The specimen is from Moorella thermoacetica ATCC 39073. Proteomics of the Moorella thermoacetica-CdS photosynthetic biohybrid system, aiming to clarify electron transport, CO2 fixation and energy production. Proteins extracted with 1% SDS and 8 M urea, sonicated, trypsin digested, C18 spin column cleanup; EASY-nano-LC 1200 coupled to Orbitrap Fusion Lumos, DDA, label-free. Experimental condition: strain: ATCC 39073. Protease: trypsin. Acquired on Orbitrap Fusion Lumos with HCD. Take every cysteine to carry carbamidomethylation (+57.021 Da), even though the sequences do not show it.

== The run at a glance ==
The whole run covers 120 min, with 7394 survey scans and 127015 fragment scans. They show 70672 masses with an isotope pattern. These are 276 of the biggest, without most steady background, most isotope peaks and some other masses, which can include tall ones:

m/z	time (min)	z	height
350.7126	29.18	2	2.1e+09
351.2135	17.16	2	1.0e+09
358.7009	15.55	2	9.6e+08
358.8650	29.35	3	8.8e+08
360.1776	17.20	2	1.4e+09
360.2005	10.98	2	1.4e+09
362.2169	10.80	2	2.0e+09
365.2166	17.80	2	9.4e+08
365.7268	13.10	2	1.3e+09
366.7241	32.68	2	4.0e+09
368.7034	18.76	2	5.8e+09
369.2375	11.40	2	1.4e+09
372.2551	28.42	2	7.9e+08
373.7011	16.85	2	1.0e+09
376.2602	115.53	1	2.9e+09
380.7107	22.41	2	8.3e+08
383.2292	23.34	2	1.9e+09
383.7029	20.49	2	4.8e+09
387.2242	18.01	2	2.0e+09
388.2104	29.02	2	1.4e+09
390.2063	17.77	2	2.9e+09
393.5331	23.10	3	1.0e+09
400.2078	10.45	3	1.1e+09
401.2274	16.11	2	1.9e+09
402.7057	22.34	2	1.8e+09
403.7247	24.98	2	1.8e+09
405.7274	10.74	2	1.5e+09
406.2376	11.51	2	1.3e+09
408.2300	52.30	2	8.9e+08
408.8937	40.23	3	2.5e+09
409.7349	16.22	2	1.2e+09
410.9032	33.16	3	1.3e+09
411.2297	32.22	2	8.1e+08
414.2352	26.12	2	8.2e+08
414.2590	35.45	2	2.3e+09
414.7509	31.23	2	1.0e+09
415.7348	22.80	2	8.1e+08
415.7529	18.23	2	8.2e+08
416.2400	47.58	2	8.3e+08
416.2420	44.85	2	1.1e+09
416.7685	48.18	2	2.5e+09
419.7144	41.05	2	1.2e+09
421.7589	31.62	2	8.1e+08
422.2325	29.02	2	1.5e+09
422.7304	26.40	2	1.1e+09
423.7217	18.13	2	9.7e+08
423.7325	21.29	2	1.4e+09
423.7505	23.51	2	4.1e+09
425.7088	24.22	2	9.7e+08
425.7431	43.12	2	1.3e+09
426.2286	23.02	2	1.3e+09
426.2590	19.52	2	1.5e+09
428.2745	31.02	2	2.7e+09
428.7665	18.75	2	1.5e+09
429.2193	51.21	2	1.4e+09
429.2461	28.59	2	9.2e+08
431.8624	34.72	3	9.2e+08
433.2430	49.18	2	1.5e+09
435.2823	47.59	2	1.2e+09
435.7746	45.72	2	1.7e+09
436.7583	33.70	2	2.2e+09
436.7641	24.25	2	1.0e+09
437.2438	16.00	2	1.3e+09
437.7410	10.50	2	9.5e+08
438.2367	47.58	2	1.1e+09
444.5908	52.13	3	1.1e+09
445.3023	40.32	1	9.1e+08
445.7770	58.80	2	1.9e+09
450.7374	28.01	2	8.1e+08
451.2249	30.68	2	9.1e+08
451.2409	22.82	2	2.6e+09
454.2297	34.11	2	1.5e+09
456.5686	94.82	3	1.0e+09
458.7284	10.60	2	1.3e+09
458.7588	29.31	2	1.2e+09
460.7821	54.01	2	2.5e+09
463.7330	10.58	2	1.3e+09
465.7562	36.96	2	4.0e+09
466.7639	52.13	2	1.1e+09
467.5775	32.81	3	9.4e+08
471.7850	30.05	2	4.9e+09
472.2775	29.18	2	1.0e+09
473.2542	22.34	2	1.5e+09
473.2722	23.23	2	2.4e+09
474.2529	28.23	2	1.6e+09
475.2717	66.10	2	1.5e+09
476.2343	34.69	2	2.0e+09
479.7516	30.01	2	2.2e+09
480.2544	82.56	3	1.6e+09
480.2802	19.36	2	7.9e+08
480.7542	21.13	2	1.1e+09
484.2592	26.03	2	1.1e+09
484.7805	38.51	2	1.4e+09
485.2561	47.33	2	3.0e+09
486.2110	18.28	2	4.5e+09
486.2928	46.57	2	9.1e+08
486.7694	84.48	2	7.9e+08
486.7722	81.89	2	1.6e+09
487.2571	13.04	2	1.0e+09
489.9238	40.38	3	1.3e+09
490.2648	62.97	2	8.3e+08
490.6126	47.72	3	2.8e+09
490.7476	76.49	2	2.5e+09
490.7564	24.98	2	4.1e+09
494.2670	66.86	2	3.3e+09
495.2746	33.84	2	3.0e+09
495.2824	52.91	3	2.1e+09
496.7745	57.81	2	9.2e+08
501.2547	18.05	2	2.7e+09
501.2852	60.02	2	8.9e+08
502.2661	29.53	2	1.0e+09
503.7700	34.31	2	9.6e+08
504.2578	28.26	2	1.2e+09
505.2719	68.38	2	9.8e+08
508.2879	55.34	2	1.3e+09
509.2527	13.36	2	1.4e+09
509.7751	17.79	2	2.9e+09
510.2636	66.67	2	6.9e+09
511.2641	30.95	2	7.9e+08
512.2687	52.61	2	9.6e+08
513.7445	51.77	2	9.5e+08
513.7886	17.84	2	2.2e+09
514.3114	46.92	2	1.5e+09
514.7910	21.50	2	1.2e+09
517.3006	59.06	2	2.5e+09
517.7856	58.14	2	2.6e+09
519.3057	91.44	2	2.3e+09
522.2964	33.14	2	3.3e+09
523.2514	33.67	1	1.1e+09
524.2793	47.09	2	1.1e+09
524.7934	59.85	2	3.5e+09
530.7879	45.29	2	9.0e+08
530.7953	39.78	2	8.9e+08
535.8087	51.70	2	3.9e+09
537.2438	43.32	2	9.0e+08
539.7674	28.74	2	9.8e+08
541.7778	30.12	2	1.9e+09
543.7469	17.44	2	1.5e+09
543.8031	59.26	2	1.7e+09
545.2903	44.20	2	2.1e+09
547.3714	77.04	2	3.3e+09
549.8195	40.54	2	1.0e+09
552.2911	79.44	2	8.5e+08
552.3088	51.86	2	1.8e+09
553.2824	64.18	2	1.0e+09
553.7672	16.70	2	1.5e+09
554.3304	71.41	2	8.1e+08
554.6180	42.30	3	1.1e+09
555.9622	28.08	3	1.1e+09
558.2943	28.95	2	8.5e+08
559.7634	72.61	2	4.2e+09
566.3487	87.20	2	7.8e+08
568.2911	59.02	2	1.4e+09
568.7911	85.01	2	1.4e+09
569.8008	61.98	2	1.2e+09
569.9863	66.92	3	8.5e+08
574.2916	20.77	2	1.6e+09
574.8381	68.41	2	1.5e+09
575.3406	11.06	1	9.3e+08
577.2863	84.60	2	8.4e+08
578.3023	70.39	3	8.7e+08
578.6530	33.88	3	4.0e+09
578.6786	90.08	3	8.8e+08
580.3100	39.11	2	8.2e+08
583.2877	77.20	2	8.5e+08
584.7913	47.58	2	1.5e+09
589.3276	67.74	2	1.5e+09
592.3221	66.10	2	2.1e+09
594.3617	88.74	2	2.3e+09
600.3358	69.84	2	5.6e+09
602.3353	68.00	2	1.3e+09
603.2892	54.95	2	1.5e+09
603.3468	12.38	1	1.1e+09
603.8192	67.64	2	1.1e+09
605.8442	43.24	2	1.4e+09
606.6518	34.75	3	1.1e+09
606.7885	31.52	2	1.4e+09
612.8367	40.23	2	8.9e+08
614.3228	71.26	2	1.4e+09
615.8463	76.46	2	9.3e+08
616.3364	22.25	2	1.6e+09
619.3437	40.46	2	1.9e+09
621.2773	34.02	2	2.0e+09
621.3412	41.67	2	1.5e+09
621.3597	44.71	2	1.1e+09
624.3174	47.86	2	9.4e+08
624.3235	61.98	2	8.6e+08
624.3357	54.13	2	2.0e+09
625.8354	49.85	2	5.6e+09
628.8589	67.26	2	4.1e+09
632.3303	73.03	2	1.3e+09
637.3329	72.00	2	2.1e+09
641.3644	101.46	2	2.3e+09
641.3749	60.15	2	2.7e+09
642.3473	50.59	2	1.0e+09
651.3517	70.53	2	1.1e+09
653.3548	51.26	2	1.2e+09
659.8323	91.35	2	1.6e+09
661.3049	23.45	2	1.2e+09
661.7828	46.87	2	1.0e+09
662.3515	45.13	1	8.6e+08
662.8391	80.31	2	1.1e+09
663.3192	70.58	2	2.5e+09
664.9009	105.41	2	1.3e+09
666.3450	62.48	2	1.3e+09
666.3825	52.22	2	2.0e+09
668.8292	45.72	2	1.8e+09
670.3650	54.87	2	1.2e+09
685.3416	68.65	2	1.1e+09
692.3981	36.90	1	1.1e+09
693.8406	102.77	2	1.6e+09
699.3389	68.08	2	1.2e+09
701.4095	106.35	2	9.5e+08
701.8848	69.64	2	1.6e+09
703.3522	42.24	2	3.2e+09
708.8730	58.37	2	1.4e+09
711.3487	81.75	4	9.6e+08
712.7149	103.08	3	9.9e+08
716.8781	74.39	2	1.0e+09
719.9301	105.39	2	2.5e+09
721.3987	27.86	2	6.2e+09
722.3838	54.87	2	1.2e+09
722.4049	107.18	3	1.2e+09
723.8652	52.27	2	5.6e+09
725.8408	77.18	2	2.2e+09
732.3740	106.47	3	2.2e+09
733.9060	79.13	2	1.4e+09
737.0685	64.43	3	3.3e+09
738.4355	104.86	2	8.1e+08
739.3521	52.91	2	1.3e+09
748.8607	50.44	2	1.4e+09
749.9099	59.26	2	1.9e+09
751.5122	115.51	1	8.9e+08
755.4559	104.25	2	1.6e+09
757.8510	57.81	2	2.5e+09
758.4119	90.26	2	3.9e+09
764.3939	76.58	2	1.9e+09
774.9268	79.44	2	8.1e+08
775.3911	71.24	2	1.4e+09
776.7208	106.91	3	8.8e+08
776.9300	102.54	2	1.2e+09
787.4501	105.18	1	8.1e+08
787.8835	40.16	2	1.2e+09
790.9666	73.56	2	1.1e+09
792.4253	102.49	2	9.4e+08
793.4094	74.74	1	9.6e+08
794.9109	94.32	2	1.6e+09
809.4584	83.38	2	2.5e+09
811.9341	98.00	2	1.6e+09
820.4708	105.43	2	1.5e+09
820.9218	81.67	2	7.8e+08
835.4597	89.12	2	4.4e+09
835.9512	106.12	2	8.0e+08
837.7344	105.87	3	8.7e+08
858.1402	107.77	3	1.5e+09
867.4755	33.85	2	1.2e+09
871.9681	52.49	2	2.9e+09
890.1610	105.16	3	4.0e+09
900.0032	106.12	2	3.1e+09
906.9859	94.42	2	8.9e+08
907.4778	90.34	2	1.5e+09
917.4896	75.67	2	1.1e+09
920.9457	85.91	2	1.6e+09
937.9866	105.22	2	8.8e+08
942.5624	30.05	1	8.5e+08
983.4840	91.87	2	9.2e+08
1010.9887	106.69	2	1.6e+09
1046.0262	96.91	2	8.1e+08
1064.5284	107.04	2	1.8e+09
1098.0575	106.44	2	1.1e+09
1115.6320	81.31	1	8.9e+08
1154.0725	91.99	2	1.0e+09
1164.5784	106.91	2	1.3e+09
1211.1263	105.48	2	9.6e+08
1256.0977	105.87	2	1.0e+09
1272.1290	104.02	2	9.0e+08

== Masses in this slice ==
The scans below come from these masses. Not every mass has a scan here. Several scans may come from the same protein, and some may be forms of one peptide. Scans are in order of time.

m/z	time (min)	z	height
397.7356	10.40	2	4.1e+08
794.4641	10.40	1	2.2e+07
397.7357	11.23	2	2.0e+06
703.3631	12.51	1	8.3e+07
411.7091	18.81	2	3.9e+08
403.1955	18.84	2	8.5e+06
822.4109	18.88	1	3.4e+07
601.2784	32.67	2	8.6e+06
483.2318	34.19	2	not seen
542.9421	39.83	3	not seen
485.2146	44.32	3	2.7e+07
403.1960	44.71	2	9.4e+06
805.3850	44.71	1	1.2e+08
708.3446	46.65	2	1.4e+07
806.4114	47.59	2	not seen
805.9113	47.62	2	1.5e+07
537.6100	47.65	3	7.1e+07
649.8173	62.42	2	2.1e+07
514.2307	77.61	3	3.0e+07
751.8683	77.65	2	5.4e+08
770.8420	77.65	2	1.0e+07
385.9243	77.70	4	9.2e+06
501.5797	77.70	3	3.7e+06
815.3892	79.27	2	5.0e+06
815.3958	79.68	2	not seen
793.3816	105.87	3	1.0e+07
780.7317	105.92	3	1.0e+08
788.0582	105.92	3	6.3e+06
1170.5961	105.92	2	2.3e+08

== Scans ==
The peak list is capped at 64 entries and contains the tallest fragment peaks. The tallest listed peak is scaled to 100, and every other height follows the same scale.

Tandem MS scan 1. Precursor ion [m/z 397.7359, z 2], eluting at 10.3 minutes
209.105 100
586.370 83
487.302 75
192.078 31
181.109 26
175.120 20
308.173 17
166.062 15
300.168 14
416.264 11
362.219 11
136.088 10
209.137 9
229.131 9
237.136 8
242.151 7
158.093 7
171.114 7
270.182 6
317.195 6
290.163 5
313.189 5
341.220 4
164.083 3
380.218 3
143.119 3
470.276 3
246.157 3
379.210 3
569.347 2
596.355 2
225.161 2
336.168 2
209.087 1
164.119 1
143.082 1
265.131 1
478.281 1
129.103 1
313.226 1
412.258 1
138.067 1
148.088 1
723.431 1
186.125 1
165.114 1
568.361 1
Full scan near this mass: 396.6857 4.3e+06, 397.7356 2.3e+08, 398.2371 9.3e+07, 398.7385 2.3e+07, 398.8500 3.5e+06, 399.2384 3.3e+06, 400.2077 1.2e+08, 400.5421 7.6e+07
Fragment annotation:
b2: 209.105
y6: 586.370
y5: 487.302
a2: 181.109
y1: 175.120
b3: 308.173
y3-NH3: 300.168
y4: 416.264
y7 2+: 362.219
y2-NH3: 229.131
int. HV: 237.136
int. AVA: 242.151
y1-NH3: 158.093
int. VA: 171.114
int. VAV: 270.182
y3: 317.195
b3-H2O: 290.163
int. AVAA: 313.189
int. VAVA: 341.220
int. VA-CO: 143.119
y5-NH3: 470.276
y2: 246.157
b4: 379.210
y6-NH3: 569.347
int. AA: 143.082
b5: 478.281
y7: 723.431
Interpretation: AHVAVAAR (99%)
Protein: Citrate lyase (Moth_0400, Q2RLF5)

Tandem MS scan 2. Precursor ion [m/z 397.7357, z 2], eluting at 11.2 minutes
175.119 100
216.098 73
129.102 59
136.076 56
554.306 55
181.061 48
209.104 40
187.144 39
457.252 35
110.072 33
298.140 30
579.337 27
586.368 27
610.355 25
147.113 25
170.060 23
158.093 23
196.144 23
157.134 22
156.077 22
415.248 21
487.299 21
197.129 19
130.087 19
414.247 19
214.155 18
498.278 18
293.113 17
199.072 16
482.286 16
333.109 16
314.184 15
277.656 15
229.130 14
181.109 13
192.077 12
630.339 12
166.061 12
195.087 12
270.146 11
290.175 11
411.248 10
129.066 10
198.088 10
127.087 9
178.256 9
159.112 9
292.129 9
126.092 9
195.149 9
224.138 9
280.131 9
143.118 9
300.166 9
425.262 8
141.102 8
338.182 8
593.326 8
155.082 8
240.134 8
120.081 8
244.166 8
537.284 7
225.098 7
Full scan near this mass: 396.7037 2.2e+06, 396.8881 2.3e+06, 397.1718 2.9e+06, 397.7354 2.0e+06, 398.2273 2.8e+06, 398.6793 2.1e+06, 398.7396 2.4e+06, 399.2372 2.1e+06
Same precursor as scan 1. The peaks in common include scan 1's b2, y1, y5 and y6.
Fragment annotation:
y1: 175.119
b2: 209.104
imm H: 110.072
y6: 586.368
y1-NH3: 158.093
y5: 487.299
y2-NH3: 229.130
a2: 181.109
y3-NH3: 300.166
Interpretation: AHVAVAAR (90%)
Protein: Citrate lyase (Moth_0400, Q2RLF5)

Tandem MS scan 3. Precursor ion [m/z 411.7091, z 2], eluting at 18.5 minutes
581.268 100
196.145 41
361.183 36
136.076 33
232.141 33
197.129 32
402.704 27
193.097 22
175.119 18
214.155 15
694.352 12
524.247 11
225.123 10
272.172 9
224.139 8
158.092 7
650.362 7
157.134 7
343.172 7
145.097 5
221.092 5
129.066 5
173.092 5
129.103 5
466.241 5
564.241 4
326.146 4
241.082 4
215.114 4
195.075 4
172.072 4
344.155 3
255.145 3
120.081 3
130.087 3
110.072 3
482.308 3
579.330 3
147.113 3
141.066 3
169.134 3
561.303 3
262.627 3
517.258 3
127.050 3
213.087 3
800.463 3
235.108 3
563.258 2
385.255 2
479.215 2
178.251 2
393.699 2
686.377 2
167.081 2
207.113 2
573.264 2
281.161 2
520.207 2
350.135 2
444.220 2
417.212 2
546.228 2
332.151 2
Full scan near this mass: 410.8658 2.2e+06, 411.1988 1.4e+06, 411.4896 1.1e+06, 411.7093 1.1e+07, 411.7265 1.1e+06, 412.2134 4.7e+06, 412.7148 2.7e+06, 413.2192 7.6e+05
Fragment annotation:
y5: 581.268
y3: 361.183
imm Y: 136.076
y2: 232.141
parent-H2O 2+: 402.704
int. GY-CO: 193.097
y1: 175.119
a2: 214.155
y6: 694.352
y4: 524.247
b2-NH3: 225.123
b2-H2O: 224.139
y1-NH3: 158.092
y3-H2O: 343.172
int. GY: 221.092
y5-NH3: 564.241
y2-NH3: 215.114
y3-NH3: 344.155
y4 2+: 262.627
y5-H2O: 563.258
b5-H2O: 573.264
b3-H2O: 281.161
int. GYE: 350.135
b4-H2O: 444.220
Interpretation: QLGYEGR (99%)
Protein: Citrate lyase (Moth_0400, Q2RLF5)

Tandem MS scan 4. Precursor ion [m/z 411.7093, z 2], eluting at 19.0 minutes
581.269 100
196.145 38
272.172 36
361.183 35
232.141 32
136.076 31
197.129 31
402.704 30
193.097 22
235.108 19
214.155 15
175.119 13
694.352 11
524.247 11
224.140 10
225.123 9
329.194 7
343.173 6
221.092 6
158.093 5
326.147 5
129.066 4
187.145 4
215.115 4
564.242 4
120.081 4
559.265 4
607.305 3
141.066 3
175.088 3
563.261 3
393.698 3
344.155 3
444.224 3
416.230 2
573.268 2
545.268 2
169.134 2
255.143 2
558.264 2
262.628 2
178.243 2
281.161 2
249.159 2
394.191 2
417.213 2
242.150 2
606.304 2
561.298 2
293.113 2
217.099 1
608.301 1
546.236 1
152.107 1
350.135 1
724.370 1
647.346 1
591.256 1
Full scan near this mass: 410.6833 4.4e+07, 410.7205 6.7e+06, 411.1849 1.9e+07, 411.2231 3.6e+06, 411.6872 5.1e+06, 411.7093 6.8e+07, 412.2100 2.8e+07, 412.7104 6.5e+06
The same precursor as scan 3 and at about the same time. The peaks in common include scan 3's y1, y2, y3, y4, y4 2+, y5 and y6.
Fragment annotation:
y5: 581.269
y3: 361.183
y2: 232.141
imm Y: 136.076
parent-H2O 2+: 402.704
int. GY-CO: 193.097
a2: 214.155
y1: 175.119
y6: 694.352
y4: 524.247
b2-H2O: 224.140
b2-NH3: 225.123
y3-H2O: 343.173
int. GY: 221.092
y1-NH3: 158.093
y2-NH3: 215.115
y5-NH3: 564.242
y5-H2O: 563.261
y3-NH3: 344.155
b4-H2O: 444.224
b5-H2O: 573.268
y4 2+: 262.628
b3-H2O: 281.161
b2: 242.150
int. YE: 293.113
int. GYE: 350.135
Interpretation: QLGYEGR (99%)
Protein: Citrate lyase (Moth_0400, Q2RLF5)

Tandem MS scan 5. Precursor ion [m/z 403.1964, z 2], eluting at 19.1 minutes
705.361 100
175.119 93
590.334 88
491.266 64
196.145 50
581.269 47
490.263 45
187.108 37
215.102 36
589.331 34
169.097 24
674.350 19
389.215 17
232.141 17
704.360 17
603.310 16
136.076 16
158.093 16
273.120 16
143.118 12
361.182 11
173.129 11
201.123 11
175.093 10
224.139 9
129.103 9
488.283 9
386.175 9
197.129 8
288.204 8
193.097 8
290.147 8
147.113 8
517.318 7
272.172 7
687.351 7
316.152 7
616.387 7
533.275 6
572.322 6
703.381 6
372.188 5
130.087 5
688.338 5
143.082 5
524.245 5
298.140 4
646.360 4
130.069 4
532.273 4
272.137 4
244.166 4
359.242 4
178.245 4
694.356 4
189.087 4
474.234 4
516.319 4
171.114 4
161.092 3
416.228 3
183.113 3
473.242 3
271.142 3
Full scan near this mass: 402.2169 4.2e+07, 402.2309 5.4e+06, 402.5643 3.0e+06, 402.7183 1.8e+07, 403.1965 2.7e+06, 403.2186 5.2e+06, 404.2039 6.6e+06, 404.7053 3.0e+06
Compared with scan 3, this peptide measures about 17.03 Da lighter. Recurring here: scan 3's y1, y2, y3, y4, y5 and y6.
Fragment annotation:
y1: 175.119
y5: 581.269
y2: 232.141
imm Y: 136.076
y1-NH3: 158.093
y3: 361.182
a2: 197.129
y4: 524.245
y6: 694.356
Interpretation: [-17.0265]-QLGYEGR (99%)
Protein: Citrate lyase (Moth_0400, Q2RLF5)
Looks chimeric with: VDVTVDR (2+, m/z 402.22): b2 215.102, y2 290.147, y3 389.215, y4 490.263, y5 589.331, y6 704.360

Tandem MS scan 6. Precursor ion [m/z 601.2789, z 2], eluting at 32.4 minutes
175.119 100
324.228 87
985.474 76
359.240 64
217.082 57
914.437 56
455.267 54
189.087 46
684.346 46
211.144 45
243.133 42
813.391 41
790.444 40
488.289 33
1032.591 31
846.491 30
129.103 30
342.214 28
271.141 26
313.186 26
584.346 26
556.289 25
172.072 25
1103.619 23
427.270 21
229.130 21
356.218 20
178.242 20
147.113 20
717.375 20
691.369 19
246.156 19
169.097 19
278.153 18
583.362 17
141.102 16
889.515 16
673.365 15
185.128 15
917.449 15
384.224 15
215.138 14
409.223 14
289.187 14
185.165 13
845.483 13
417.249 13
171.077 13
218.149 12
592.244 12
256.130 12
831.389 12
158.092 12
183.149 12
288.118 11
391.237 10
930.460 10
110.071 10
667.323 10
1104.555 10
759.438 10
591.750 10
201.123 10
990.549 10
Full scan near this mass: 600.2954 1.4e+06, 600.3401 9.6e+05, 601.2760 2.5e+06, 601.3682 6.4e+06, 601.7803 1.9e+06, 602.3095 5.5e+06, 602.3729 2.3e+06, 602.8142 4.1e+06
Fragment annotation:
y1: 175.119
y8: 985.474
b2: 217.082
y7: 914.437
a2: 189.087
y5: 684.346
y6: 813.391
y4: 556.289
y2-NH3: 229.130
y2: 246.156
y3: 409.223
y1-NH3: 158.092
b3: 288.118
y5-NH3: 667.323
Interpretation: SEATEQFYAR (99%)
Protein: Citrate lyase (Moth_0400, Q2RLF5)

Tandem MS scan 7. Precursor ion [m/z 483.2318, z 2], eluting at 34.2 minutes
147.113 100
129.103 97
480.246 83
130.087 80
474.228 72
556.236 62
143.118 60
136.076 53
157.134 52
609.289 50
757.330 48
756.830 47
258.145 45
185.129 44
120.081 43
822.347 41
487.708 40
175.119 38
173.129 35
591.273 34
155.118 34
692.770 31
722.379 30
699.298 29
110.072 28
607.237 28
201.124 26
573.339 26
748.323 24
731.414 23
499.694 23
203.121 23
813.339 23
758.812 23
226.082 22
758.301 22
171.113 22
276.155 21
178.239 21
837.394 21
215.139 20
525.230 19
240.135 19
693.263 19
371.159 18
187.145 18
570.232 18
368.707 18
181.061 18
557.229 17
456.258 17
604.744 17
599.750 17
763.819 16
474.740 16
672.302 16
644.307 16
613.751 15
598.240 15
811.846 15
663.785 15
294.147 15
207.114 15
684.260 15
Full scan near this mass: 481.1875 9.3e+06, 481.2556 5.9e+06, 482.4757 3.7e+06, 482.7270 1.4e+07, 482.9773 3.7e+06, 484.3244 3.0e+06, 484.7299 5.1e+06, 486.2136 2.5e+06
Fragment annotation:
y1: 147.113
y1-H2O: 129.103
y4: 480.246
y1-NH3: 130.087
parent-H2O 2+: 474.228
y5: 609.289
y2-H2O: 258.145
imm F: 120.081
y5-H2O: 591.273
y6: 722.379
b2-H2O: 226.082
y2: 276.155
y7: 837.394
b5-H2O: 525.230
b6-H2O: 672.302
Interpretation: QDLEGFEK (99%)
Protein: Citrate lyase (Moth_0400, Q2RLF5)

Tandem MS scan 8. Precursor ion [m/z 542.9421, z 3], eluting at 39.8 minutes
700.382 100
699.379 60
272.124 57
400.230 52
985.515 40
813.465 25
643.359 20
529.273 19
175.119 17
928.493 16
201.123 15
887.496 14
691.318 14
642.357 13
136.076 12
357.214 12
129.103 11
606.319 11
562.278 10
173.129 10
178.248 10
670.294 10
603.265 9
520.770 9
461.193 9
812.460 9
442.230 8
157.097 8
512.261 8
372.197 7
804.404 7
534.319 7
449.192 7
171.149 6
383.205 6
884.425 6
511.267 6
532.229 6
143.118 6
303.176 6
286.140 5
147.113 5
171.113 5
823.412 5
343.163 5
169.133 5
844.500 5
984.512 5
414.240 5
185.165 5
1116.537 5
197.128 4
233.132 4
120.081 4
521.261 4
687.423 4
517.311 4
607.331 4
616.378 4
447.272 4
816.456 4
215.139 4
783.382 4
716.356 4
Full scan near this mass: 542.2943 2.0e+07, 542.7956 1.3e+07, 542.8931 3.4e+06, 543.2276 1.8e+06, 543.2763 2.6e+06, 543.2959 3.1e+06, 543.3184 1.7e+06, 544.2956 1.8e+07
Fragment annotation:
y1: 175.119
y5: 691.318
y4: 562.278
y6: 804.404
y3: 449.192
b4: 511.267
b7: 823.412
y9: 1116.537
b2-CH4SO: 197.128
a2: 233.132
b4-CH4SO: 447.272
Interpretation: M[+15.9949]IIHPSQIEICNR (90%)
Protein: Citrate lyase (Moth_0400, Q2RLF5)
Looks chimeric with: VGDLGLEPGAR (2+, m/z 542.29): b2 157.097, b3 272.124, y3 303.176, y4 400.230, b5 442.230, y5 529.273, y6 642.357, y7 699.379, y8 812.460, y10 984.512

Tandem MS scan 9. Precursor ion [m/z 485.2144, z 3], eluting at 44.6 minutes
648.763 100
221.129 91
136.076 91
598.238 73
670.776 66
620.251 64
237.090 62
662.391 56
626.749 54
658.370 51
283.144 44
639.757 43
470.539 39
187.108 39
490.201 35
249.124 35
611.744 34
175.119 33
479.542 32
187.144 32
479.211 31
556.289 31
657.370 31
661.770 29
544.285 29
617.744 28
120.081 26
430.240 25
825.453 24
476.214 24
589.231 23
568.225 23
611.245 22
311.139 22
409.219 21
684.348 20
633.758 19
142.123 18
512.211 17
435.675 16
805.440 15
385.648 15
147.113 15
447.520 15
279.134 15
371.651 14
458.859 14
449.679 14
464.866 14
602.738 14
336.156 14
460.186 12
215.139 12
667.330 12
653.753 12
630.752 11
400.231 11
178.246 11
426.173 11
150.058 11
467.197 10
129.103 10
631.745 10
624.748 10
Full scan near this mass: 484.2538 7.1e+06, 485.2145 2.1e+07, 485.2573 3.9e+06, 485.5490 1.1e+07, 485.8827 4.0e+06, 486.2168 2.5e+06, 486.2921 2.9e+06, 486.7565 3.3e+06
Relative to scan 6, this peptide measures about 252.08 Da heavier. Recurring here: that scan's y1, y3, y4 and y5.
Fragment annotation:
imm Y: 136.076
y11 2+: 670.776
y10 2+: 620.251
y10-NH3 2+: 611.744
y1: 175.119
parent-NH3 3+: 479.542
a2: 187.144
parent-H2O 3+: 479.211
y4: 556.289
y11-H2O 2+: 661.770
imm F: 120.081
y9-NH3 2+: 568.225
y10-H2O 2+: 611.245
y3: 409.219
y5: 684.348
y8 2+: 512.211
y11 3+: 447.520
b2: 215.139
y6 2+: 426.173
Interpretation: LTSEATEQFYAR + a calcium ion in place of two protons (+37.947 Da) (site open) (90%)
Protein: Citrate lyase (Moth_0400, Q2RLF5)

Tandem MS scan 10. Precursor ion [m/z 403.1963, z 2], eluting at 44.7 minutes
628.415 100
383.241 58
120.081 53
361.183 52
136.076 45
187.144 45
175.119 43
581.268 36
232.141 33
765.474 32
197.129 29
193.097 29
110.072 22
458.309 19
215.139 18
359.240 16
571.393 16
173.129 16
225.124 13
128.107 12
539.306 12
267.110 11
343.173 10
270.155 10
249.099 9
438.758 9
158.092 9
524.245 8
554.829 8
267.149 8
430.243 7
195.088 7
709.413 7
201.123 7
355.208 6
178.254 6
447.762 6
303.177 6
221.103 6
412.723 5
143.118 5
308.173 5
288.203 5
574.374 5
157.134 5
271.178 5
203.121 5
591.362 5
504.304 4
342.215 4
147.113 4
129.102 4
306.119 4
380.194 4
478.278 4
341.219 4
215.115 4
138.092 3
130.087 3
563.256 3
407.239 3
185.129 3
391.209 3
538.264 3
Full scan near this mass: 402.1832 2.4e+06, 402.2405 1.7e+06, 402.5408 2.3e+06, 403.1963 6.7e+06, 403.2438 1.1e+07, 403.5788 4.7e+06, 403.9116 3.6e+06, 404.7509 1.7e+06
Same precursor as scan 5, but 26 min later. Shared peaks include that scan's y1, y2, y3, y4 and y5.
Fragment annotation:
y3: 361.183
imm Y: 136.076
y1: 175.119
y5: 581.268
y2: 232.141
a2: 197.129
b2: 225.124
y3-H2O: 343.173
y1-NH3: 158.092
y4: 524.245
y2-NH3: 215.115
y5-H2O: 563.256
Interpretation: [-17.0265]-QLGYEGR (99%)
Protein: Citrate lyase (Moth_0400, Q2RLF5)
Looks chimeric with: VTLEHGLVAIR (3+, m/z 403.24): b2 201.123, y2 288.203, y3 359.240, y4 458.309, y5 571.393, y6 628.415, y7 765.474

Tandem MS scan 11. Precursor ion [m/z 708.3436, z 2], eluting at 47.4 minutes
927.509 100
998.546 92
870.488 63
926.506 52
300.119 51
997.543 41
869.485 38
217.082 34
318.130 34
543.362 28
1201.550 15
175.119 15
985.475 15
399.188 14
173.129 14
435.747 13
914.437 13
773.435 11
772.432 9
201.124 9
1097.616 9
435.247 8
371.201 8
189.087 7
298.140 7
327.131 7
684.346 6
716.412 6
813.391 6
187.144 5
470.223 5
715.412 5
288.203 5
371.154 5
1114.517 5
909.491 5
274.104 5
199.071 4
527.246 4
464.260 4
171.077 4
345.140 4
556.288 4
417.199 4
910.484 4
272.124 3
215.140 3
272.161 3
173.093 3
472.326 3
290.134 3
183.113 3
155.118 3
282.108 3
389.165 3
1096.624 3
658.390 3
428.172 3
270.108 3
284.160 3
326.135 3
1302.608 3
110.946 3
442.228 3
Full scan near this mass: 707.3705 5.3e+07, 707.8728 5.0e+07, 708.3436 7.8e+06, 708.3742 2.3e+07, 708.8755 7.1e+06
Relative to scan 9, the neutral mass is about 37.95 Da lighter. Shared peaks include scan 9's b2, y1, y4 and y5.
Fragment annotation:
y10: 1201.550
y1: 175.119
y8: 985.475
y7: 914.437
y5: 684.346
y6: 813.391
a2: 187.144
y9: 1114.517
y4: 556.288
b2: 215.140
b3-H2O: 284.160
y11: 1302.608
Interpretation: LTSEATEQFYAR (90%)
Protein: Citrate lyase (Moth_0400, Q2RLF5)
Looks chimeric with: TDTVAGPGGDAAILR (2+, m/z 707.37): b2 217.082, y2 288.203, b3 318.130, b4 417.199, y4 472.326, y5 543.362, y6 658.390, y7 715.412, y8 772.432, y9 869.485, y10 926.506, y11 997.543

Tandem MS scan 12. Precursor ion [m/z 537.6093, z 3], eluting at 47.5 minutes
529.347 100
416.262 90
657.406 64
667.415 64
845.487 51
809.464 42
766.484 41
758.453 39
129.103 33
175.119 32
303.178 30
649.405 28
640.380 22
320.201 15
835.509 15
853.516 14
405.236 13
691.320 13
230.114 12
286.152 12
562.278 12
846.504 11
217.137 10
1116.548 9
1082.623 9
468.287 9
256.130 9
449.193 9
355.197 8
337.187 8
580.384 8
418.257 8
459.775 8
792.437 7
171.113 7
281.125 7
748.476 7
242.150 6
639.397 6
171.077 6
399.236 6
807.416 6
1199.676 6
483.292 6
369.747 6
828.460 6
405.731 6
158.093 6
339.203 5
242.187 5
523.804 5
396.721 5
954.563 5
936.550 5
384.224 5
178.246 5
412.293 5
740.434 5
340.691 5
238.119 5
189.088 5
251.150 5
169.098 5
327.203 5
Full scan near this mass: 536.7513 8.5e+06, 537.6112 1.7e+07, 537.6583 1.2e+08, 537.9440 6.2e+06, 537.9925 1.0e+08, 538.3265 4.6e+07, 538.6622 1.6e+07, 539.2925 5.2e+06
Relative to scan 8, the neutral mass is about 16.00 Da lighter. The peaks in common include that scan's y1, y3, y4, y5 and y9. Shifted by that mass: that scan's b7 to 807.416.
Fragment annotation:
y1: 175.119
y5: 691.320
y4: 562.278
a2: 217.137
y9: 1116.548
y3: 449.193
b7: 807.416
y1-NH3: 158.093
Interpretation: MIIHPSQIEICNR (90%)
Protein: Citrate lyase (Moth_0400, Q2RLF5)
Looks chimeric with: LGLKPASVSTQIIQR (3+, m/z 537.66): b2 171.113, y2 303.178, b4 412.293, y3 416.262, y4 529.347, b6 580.384, y5 657.406, b7 667.415, y6 758.453, b8 766.484, y7 845.487, b9 853.516, b10 954.563, b11 1082.623, y11 1199.676

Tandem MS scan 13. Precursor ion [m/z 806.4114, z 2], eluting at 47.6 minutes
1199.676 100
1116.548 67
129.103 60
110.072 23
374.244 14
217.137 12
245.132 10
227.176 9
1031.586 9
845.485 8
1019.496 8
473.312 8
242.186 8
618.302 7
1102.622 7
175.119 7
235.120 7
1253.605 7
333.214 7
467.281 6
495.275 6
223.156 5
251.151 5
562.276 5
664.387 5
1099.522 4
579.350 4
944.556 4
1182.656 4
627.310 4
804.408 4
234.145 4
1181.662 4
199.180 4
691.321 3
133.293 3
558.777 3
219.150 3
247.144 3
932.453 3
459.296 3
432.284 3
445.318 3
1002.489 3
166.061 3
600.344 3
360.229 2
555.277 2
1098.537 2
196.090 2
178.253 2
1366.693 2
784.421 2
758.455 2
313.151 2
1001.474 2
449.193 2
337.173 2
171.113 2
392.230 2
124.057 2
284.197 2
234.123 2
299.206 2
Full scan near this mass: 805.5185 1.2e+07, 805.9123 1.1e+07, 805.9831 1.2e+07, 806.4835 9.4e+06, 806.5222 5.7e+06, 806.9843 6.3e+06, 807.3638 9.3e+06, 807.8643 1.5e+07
Fragment annotation:
y9: 1116.548
imm H: 110.072
a2: 217.137
b2: 245.132
y8: 1019.496
y10-H2O 2+: 618.302
y1: 175.119
y10: 1253.605
a4: 467.281
b4: 495.275
y4: 562.276
y9-NH3: 1099.522
y10 2+: 627.310
y6: 804.408
y5: 691.321
y9 2+: 558.777
int. PSQIE: 555.277
y9-H2O: 1098.537
y11: 1366.693
int. PSQ: 313.151
y3: 449.193
Interpretation: MIIHPSQIEICNR via the M+1 peak (99%)
Protein: Citrate lyase (Moth_0400, Q2RLF5)

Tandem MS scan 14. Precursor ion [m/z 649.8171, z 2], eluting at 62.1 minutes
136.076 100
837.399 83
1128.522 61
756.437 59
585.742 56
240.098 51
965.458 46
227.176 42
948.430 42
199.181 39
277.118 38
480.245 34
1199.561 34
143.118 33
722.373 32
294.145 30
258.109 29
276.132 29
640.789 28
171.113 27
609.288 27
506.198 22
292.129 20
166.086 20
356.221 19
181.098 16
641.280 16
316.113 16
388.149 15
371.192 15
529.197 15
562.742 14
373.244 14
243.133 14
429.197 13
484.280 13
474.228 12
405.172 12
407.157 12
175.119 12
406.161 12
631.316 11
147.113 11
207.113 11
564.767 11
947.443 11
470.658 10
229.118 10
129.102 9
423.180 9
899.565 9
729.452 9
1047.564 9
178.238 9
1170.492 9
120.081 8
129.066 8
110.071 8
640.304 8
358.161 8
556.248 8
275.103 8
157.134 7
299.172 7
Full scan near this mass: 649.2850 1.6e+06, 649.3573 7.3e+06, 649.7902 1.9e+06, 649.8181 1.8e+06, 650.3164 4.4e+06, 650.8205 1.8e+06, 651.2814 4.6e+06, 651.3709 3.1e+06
Compared with scan 7, this peptide measures about 333.17 Da heavier. The peaks in common include scan 7's y1, y4, y5, y6 and y7.
Fragment annotation:
imm Y: 136.076
y7: 837.399
y9: 1128.522
y8: 965.458
y8-NH3: 948.430
int. FE: 277.118
y4: 480.245
y10: 1199.561
a2: 143.118
y6: 722.373
b2: 171.113
y5: 609.288
int. YQ: 292.129
int. LE: 243.133
y8-H2O 2+: 474.228
int. YQD: 407.157
y1: 147.113
y9 2+: 564.767
y8-H2O: 947.443
int. DL: 229.118
y1-H2O: 129.102
imm F: 120.081
int. DLE: 358.161
y9-NH3 2+: 556.248
Interpretation: VAYQDLEGFEK (99%)
Protein: Citrate lyase (Moth_0400, Q2RLF5)

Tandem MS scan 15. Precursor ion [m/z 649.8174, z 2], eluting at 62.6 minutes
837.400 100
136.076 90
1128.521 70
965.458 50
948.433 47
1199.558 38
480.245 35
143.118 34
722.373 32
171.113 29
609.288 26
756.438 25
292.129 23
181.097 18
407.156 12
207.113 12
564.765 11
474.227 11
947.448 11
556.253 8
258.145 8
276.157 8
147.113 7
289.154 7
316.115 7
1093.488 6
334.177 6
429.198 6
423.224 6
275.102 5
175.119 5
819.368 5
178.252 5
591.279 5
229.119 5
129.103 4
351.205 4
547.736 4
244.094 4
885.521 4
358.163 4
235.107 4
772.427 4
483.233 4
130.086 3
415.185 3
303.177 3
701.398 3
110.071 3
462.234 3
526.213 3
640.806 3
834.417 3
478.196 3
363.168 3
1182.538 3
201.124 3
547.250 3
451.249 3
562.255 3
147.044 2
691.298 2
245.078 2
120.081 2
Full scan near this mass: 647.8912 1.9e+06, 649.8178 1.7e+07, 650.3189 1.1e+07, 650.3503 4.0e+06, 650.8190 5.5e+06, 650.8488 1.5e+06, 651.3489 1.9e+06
The same precursor as scan 14 and at about the same time. The peaks in common include that scan's y4, y5, y6, y7, y8, y9, y9 2+ and y10.
Fragment annotation:
y7: 837.400
imm Y: 136.076
y9: 1128.521
y8: 965.458
y8-NH3: 948.433
y10: 1199.558
y4: 480.245
a2: 143.118
y6: 722.373
b2: 171.113
y5: 609.288
int. YQ: 292.129
int. YQD: 407.156
int. AY-CO: 207.113
y9 2+: 564.765
y8-H2O 2+: 474.227
y8-H2O: 947.448
y9-NH3 2+: 556.253
y2-H2O: 258.145
y2: 276.157
y1: 147.113
b3: 334.177
y3: 423.224
y5-H2O: 591.279
int. DL: 229.119
y1-H2O: 129.103
int. QD: 244.094
int. DLE: 358.163
int. AY: 235.107
y8 2+: 483.233
y1-NH3: 130.086
int. DLEG: 415.185
b4: 462.234
parent-H2O 2+: 640.806
int. AYQD: 478.196
int. AYQ: 363.168
y10-NH3: 1182.538
int. DL-CO: 201.124
imm F: 120.081
Interpretation: VAYQDLEGFEK (99%)
Protein: Citrate lyase (Moth_0400, Q2RLF5)

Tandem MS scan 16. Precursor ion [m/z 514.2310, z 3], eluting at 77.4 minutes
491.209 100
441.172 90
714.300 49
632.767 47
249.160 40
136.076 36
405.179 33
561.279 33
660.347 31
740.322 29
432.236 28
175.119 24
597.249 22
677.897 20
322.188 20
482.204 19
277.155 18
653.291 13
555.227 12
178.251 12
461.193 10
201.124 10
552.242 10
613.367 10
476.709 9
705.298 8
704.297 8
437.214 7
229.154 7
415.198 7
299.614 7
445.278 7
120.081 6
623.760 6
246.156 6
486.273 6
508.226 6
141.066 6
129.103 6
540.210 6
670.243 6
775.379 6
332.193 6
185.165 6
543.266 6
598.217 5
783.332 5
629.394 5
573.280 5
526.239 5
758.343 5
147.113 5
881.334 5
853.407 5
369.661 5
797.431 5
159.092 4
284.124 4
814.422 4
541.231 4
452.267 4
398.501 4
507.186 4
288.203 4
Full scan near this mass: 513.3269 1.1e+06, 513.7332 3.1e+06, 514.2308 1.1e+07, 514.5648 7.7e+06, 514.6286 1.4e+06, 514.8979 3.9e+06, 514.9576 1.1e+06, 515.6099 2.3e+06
Fragment annotation:
y12 2+: 714.300
y11 2+: 632.767
a2: 249.160
imm Y: 136.076
y4: 561.279
y5: 660.347
y3: 432.236
y1: 175.119
y10 2+: 597.249
b2: 277.155
y12-H2O 2+: 705.298
y7-NH3 2+: 415.198
y11-H2O 2+: 623.760
y2: 246.156
parent-H2O 3+: 508.226
y9-NH3 2+: 540.210
y6: 775.379
y4-H2O: 543.266
b5: 598.217
y6-NH3: 758.343
b8: 881.334
imm W: 159.092
int. PAD: 284.124
y10 3+: 398.501
Interpretation: LYAPDPADVEWAR and a calcium ion in place of two protons (+37.947 Da), position not fixed by the fragments (90%)
Protein: Citrate lyase (Moth_0400, Q2RLF5)

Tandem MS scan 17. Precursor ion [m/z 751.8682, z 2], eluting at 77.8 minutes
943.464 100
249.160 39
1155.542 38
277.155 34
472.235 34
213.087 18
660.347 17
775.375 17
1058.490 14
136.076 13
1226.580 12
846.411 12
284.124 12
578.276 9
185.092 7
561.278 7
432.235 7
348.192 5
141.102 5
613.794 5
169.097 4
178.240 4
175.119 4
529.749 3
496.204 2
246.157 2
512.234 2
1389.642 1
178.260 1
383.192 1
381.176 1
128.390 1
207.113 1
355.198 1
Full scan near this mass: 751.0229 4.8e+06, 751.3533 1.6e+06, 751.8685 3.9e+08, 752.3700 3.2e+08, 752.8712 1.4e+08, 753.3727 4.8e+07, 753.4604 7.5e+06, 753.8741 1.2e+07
Relative to scan 16, the neutral mass is about 37.95 Da lighter. Recurring here: that scan's b2, y1, y2, y3, y4, y5 and y6. Moved by the same mass, divided by the ion's charge: that scan's y10 2+ to 578.276, y11 2+ to 613.794.
Fragment annotation:
y8: 943.464
a2: 249.160
y10: 1155.542
b2: 277.155
y8 2+: 472.235
int. PD: 213.087
y5: 660.347
y6: 775.375
y9: 1058.490
imm Y: 136.076
y11: 1226.580
y7: 846.411
int. APD: 284.124
y10 2+: 578.276
int. PD-CO: 185.092
y4: 561.278
y3: 432.235
b3: 348.192
int. AP-CO: 141.102
y11 2+: 613.794
int. AP: 169.097
y1: 175.119
y9 2+: 529.749
int. PDPAD: 496.204
y2: 246.157
int. PADVE: 512.234
y12: 1389.642
int. PADV: 383.192
int. APDP: 381.176
Interpretation: LYAPDPADVEWAR (99%)
Protein: Citrate lyase (Moth_0400, Q2RLF5)

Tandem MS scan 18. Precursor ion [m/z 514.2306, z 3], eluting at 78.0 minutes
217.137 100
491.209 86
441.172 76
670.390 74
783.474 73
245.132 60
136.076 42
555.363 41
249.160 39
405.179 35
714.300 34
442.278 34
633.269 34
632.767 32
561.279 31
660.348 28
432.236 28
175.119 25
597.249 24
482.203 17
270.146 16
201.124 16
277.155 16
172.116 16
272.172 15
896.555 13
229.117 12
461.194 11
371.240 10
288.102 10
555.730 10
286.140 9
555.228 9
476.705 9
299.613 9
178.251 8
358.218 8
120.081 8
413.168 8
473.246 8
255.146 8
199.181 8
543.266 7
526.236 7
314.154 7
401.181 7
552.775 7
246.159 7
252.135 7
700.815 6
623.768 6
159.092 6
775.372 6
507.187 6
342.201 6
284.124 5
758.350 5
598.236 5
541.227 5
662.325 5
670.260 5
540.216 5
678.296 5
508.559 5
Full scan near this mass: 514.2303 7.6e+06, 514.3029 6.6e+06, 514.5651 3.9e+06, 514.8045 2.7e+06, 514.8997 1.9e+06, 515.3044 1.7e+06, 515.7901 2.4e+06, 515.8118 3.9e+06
The same precursor as scan 16. Shared peaks include scan 16's y2, y3, y4, y5, y6, y10 2+, y11 2+ and y12 2+.
Fragment annotation:
imm Y: 136.076
a2: 249.160
y12 2+: 714.300
y11 2+ 13C: 633.269
y11 2+: 632.767
y4: 561.279
y5: 660.348
y3: 432.236
y1: 175.119
y10 2+: 597.249
b2: 277.155
int. ADV: 286.140
y4-H2O: 543.266
y2: 246.159
y11-H2O 2+: 623.768
imm W: 159.092
y6: 775.372
int. PAD: 284.124
y6-NH3: 758.350
y9-NH3 2+: 540.216
parent-NH3 3+: 508.559
Interpretation: LYAPDPADVEWAR with a calcium ion in place of two protons (+37.947 Da); the site is not settled (90%)
Protein: Citrate lyase (Moth_0400, Q2RLF5)

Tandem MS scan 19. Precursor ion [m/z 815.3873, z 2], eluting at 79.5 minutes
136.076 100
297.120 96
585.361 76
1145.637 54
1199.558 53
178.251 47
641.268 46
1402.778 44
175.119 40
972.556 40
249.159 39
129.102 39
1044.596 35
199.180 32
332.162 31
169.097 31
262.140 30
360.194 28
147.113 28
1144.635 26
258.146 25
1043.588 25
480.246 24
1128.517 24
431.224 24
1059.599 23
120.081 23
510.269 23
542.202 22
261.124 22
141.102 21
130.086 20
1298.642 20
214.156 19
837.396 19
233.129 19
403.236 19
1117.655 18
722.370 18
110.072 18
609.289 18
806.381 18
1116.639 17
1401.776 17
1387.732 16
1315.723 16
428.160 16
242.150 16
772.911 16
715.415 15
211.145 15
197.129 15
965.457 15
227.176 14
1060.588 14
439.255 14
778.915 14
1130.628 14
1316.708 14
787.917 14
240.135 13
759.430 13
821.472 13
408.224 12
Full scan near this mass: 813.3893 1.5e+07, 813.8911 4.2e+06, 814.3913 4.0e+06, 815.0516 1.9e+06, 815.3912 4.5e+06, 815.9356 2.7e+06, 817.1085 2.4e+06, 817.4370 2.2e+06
Relative to scan 15, this peptide measures about 331.14 Da heavier. Shared peaks include that scan's y1, y4, y5, y6, y7, y8, y9 and y10.
Fragment annotation:
imm Y: 136.076
y10: 1199.558
y1-H2O: 129.102
b3: 332.162
b2: 169.097
int. PYV: 360.194
y1: 147.113
y2-H2O: 258.146
y4: 480.246
y9: 1128.517
b4: 431.224
imm F: 120.081
a2: 141.102
y1-NH3: 130.086
y11: 1298.642
y7: 837.396
a4: 403.236
y6: 722.370
y5: 609.289
parent-H2O 2+: 806.381
y8: 965.457
Interpretation: APYVAYQDLEGFEK (90%)
Protein: Citrate lyase (Moth_0400, Q2RLF5)

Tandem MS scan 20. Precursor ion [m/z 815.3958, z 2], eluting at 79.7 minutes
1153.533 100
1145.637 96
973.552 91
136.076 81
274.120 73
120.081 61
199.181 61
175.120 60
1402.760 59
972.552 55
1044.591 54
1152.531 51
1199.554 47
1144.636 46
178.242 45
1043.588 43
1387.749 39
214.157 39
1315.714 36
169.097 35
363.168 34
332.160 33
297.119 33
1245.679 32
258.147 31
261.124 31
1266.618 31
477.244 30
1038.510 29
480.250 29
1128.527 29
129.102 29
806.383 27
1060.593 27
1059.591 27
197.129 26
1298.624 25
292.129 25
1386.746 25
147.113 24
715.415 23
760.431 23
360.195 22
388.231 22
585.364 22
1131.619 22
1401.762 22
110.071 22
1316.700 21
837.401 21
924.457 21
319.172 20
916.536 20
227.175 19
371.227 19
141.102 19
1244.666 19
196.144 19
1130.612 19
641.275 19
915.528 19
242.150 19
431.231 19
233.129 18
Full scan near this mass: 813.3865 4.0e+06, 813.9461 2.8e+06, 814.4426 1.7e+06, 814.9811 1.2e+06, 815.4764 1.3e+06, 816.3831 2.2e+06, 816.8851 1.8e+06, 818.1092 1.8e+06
The same precursor as scan 19 and at about the same time. Recurring here: that scan's b3, b4, y1, y4, y7, y9, y10 and y11.
Fragment annotation:
imm Y: 136.076
imm F: 120.081
y10: 1199.554
b2: 169.097
int. AYQ: 363.168
b3: 332.160
y2-H2O: 258.147
y4: 480.250
y9: 1128.527
y1-H2O: 129.102
parent-H2O 2+: 806.383
y11: 1298.624
y1: 147.113
int. PYV: 360.195
y7: 837.401
a2: 141.102
b4: 431.231
Interpretation: APYVAYQDLEGFEK (99%)
Protein: Citrate lyase (Moth_0400, Q2RLF5)

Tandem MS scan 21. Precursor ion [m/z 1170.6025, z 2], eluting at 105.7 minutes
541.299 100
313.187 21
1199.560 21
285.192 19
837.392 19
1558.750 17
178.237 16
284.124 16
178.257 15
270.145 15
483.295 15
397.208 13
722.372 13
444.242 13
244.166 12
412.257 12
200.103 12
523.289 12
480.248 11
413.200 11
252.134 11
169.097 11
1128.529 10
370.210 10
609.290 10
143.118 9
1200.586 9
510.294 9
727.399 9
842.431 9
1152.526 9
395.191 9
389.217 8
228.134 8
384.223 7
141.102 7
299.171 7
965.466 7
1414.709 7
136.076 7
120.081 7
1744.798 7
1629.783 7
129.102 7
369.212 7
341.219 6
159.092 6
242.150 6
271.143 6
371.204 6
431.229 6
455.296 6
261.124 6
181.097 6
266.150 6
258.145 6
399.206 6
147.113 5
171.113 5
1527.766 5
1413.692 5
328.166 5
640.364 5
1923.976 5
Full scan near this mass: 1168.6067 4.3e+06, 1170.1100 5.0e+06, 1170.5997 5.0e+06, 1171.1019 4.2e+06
Against scan 20, this peptide measures about 710.41 Da heavier. Recurring here: that scan's y1, y4, y7, y9 and y10.
Fragment annotation:
b4: 313.187
y10: 1199.560
a4: 285.192
y7: 837.392
y13: 1558.750
int. DAP: 284.124
b6: 483.295
int. IDAP: 397.208
y6: 722.372
b5: 412.257
b3: 200.103
y4: 480.248
y9: 1128.529
y5: 609.290
y8: 965.466
imm Y: 136.076
imm F: 120.081
y15: 1744.798
y14: 1629.783
y1-H2O: 129.102
int. AGIV: 341.219
int. AGI: 242.150
int. APYV: 431.229
a6: 455.296
y2-H2O: 258.145
y1: 147.113
Interpretation: AAGIVAIDAPYVAYQDLEGFEK (90%)
Protein: Citrate lyase (Moth_0400, Q2RLF5)
Looks chimeric with: APTFPADIITLDLEDSVPPAEK (2+, m/z 1170.11): b2 169.097, b3 270.145, y5 541.299, y6 640.364, y7 727.399, y8 842.431

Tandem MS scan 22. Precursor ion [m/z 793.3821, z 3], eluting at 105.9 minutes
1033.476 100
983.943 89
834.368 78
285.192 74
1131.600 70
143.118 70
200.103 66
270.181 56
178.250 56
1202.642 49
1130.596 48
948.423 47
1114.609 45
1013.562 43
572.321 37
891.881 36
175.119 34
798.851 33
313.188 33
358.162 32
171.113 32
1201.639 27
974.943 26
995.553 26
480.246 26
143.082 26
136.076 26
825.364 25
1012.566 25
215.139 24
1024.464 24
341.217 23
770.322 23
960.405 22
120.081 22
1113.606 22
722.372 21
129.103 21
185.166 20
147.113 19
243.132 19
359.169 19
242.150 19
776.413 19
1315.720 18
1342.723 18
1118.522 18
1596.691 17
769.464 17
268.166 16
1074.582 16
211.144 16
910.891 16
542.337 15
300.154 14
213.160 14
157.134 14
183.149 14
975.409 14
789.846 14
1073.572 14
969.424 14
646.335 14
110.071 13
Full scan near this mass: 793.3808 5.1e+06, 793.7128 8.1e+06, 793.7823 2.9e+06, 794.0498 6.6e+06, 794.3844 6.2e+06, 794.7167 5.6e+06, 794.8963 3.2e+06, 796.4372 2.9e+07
Fragment annotation: none
Interpretation: unassigned

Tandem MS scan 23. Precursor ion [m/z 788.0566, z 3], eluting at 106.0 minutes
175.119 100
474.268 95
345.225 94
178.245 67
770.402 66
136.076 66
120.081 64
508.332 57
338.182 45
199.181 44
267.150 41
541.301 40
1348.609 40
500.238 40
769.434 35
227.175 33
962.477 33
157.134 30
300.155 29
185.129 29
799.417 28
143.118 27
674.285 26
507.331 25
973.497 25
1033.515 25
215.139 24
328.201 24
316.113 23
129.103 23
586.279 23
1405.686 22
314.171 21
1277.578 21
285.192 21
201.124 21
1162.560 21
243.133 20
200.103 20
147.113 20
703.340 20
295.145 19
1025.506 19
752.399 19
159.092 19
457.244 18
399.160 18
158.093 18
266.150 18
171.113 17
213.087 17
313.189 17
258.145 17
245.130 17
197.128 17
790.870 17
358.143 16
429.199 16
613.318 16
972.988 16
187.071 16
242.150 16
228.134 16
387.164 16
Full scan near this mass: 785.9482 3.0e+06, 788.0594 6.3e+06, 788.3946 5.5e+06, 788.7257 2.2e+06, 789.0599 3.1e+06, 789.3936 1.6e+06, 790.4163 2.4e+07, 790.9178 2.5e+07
Fragment annotation: none
Interpretation: unidentified

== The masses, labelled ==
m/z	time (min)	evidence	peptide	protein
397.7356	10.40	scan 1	AHVAVAAR	Citrate lyase (Q2RLF5)
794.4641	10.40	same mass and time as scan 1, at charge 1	AHVAVAAR	Citrate lyase (Q2RLF5)
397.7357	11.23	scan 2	AHVAVAAR	Citrate lyase (Q2RLF5)
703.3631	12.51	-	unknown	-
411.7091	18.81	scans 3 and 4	QLGYEGR	Citrate lyase (Q2RLF5)
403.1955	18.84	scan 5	[-17.0265]-QLGYEGR	Citrate lyase (Q2RLF5)
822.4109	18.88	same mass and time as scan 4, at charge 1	QLGYEGR	Citrate lyase (Q2RLF5)
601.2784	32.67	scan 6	SEATEQFYAR	Citrate lyase (Q2RLF5)
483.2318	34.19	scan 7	QDLEGFEK	Citrate lyase (Q2RLF5)
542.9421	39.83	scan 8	M[+15.9949]IIHPSQIEICNR	Citrate lyase (Q2RLF5)
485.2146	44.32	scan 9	LTSEATEQFYAR plus a calcium ion in place of two protons (+37.947 Da), site not determined	Citrate lyase (Q2RLF5)
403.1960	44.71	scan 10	[-17.0265]-QLGYEGR	Citrate lyase (Q2RLF5)
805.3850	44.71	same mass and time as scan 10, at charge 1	[-17.0265]-QLGYEGR	Citrate lyase (Q2RLF5)
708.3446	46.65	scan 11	LTSEATEQFYAR	Citrate lyase (Q2RLF5)
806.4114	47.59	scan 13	MIIHPSQIEICNR via the M+1 peak	Citrate lyase (Q2RLF5)
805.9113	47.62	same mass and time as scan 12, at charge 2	MIIHPSQIEICNR	Citrate lyase (Q2RLF5)
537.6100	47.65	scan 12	MIIHPSQIEICNR	Citrate lyase (Q2RLF5)
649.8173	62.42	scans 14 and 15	VAYQDLEGFEK	Citrate lyase (Q2RLF5)
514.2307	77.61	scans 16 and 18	LYAPDPADVEWAR and a calcium ion in place of two protons (+37.947 Da), position not fixed by the fragments	Citrate lyase (Q2RLF5)
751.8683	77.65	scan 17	LYAPDPADVEWAR	Citrate lyase (Q2RLF5)
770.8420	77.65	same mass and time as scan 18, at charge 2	LYAPDPADVEWAR + a calcium ion in place of two protons (+37.947 Da) (site open)	Citrate lyase (Q2RLF5)
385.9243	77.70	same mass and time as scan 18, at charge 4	LYAPDPADVEWAR and a calcium ion in place of two protons (+37.947 Da), position not fixed by the fragments	Citrate lyase (Q2RLF5)
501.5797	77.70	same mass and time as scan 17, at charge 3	LYAPDPADVEWAR	Citrate lyase (Q2RLF5)
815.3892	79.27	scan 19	APYVAYQDLEGFEK	Citrate lyase (Q2RLF5)
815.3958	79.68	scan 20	APYVAYQDLEGFEK	Citrate lyase (Q2RLF5)
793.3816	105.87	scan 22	unknown	-
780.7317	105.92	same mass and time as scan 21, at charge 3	AAGIVAIDAPYVAYQDLEGFEK	Citrate lyase (Q2RLF5)
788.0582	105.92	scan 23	unknown	-
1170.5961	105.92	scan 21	AAGIVAIDAPYVAYQDLEGFEK	Citrate lyase (Q2RLF5)

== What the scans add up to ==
- Scans 1, 2, 3, 4, 5, 6, 7, 8, 9, 10, 11, 12, 13, 14, 15, 16, 17, 18, 19, 20 and 21: 10 peptides of Citrate lyase (Moth_0400, Q2RLF5). These scans cover residues 165-206 and 213-245 of its 298 residues.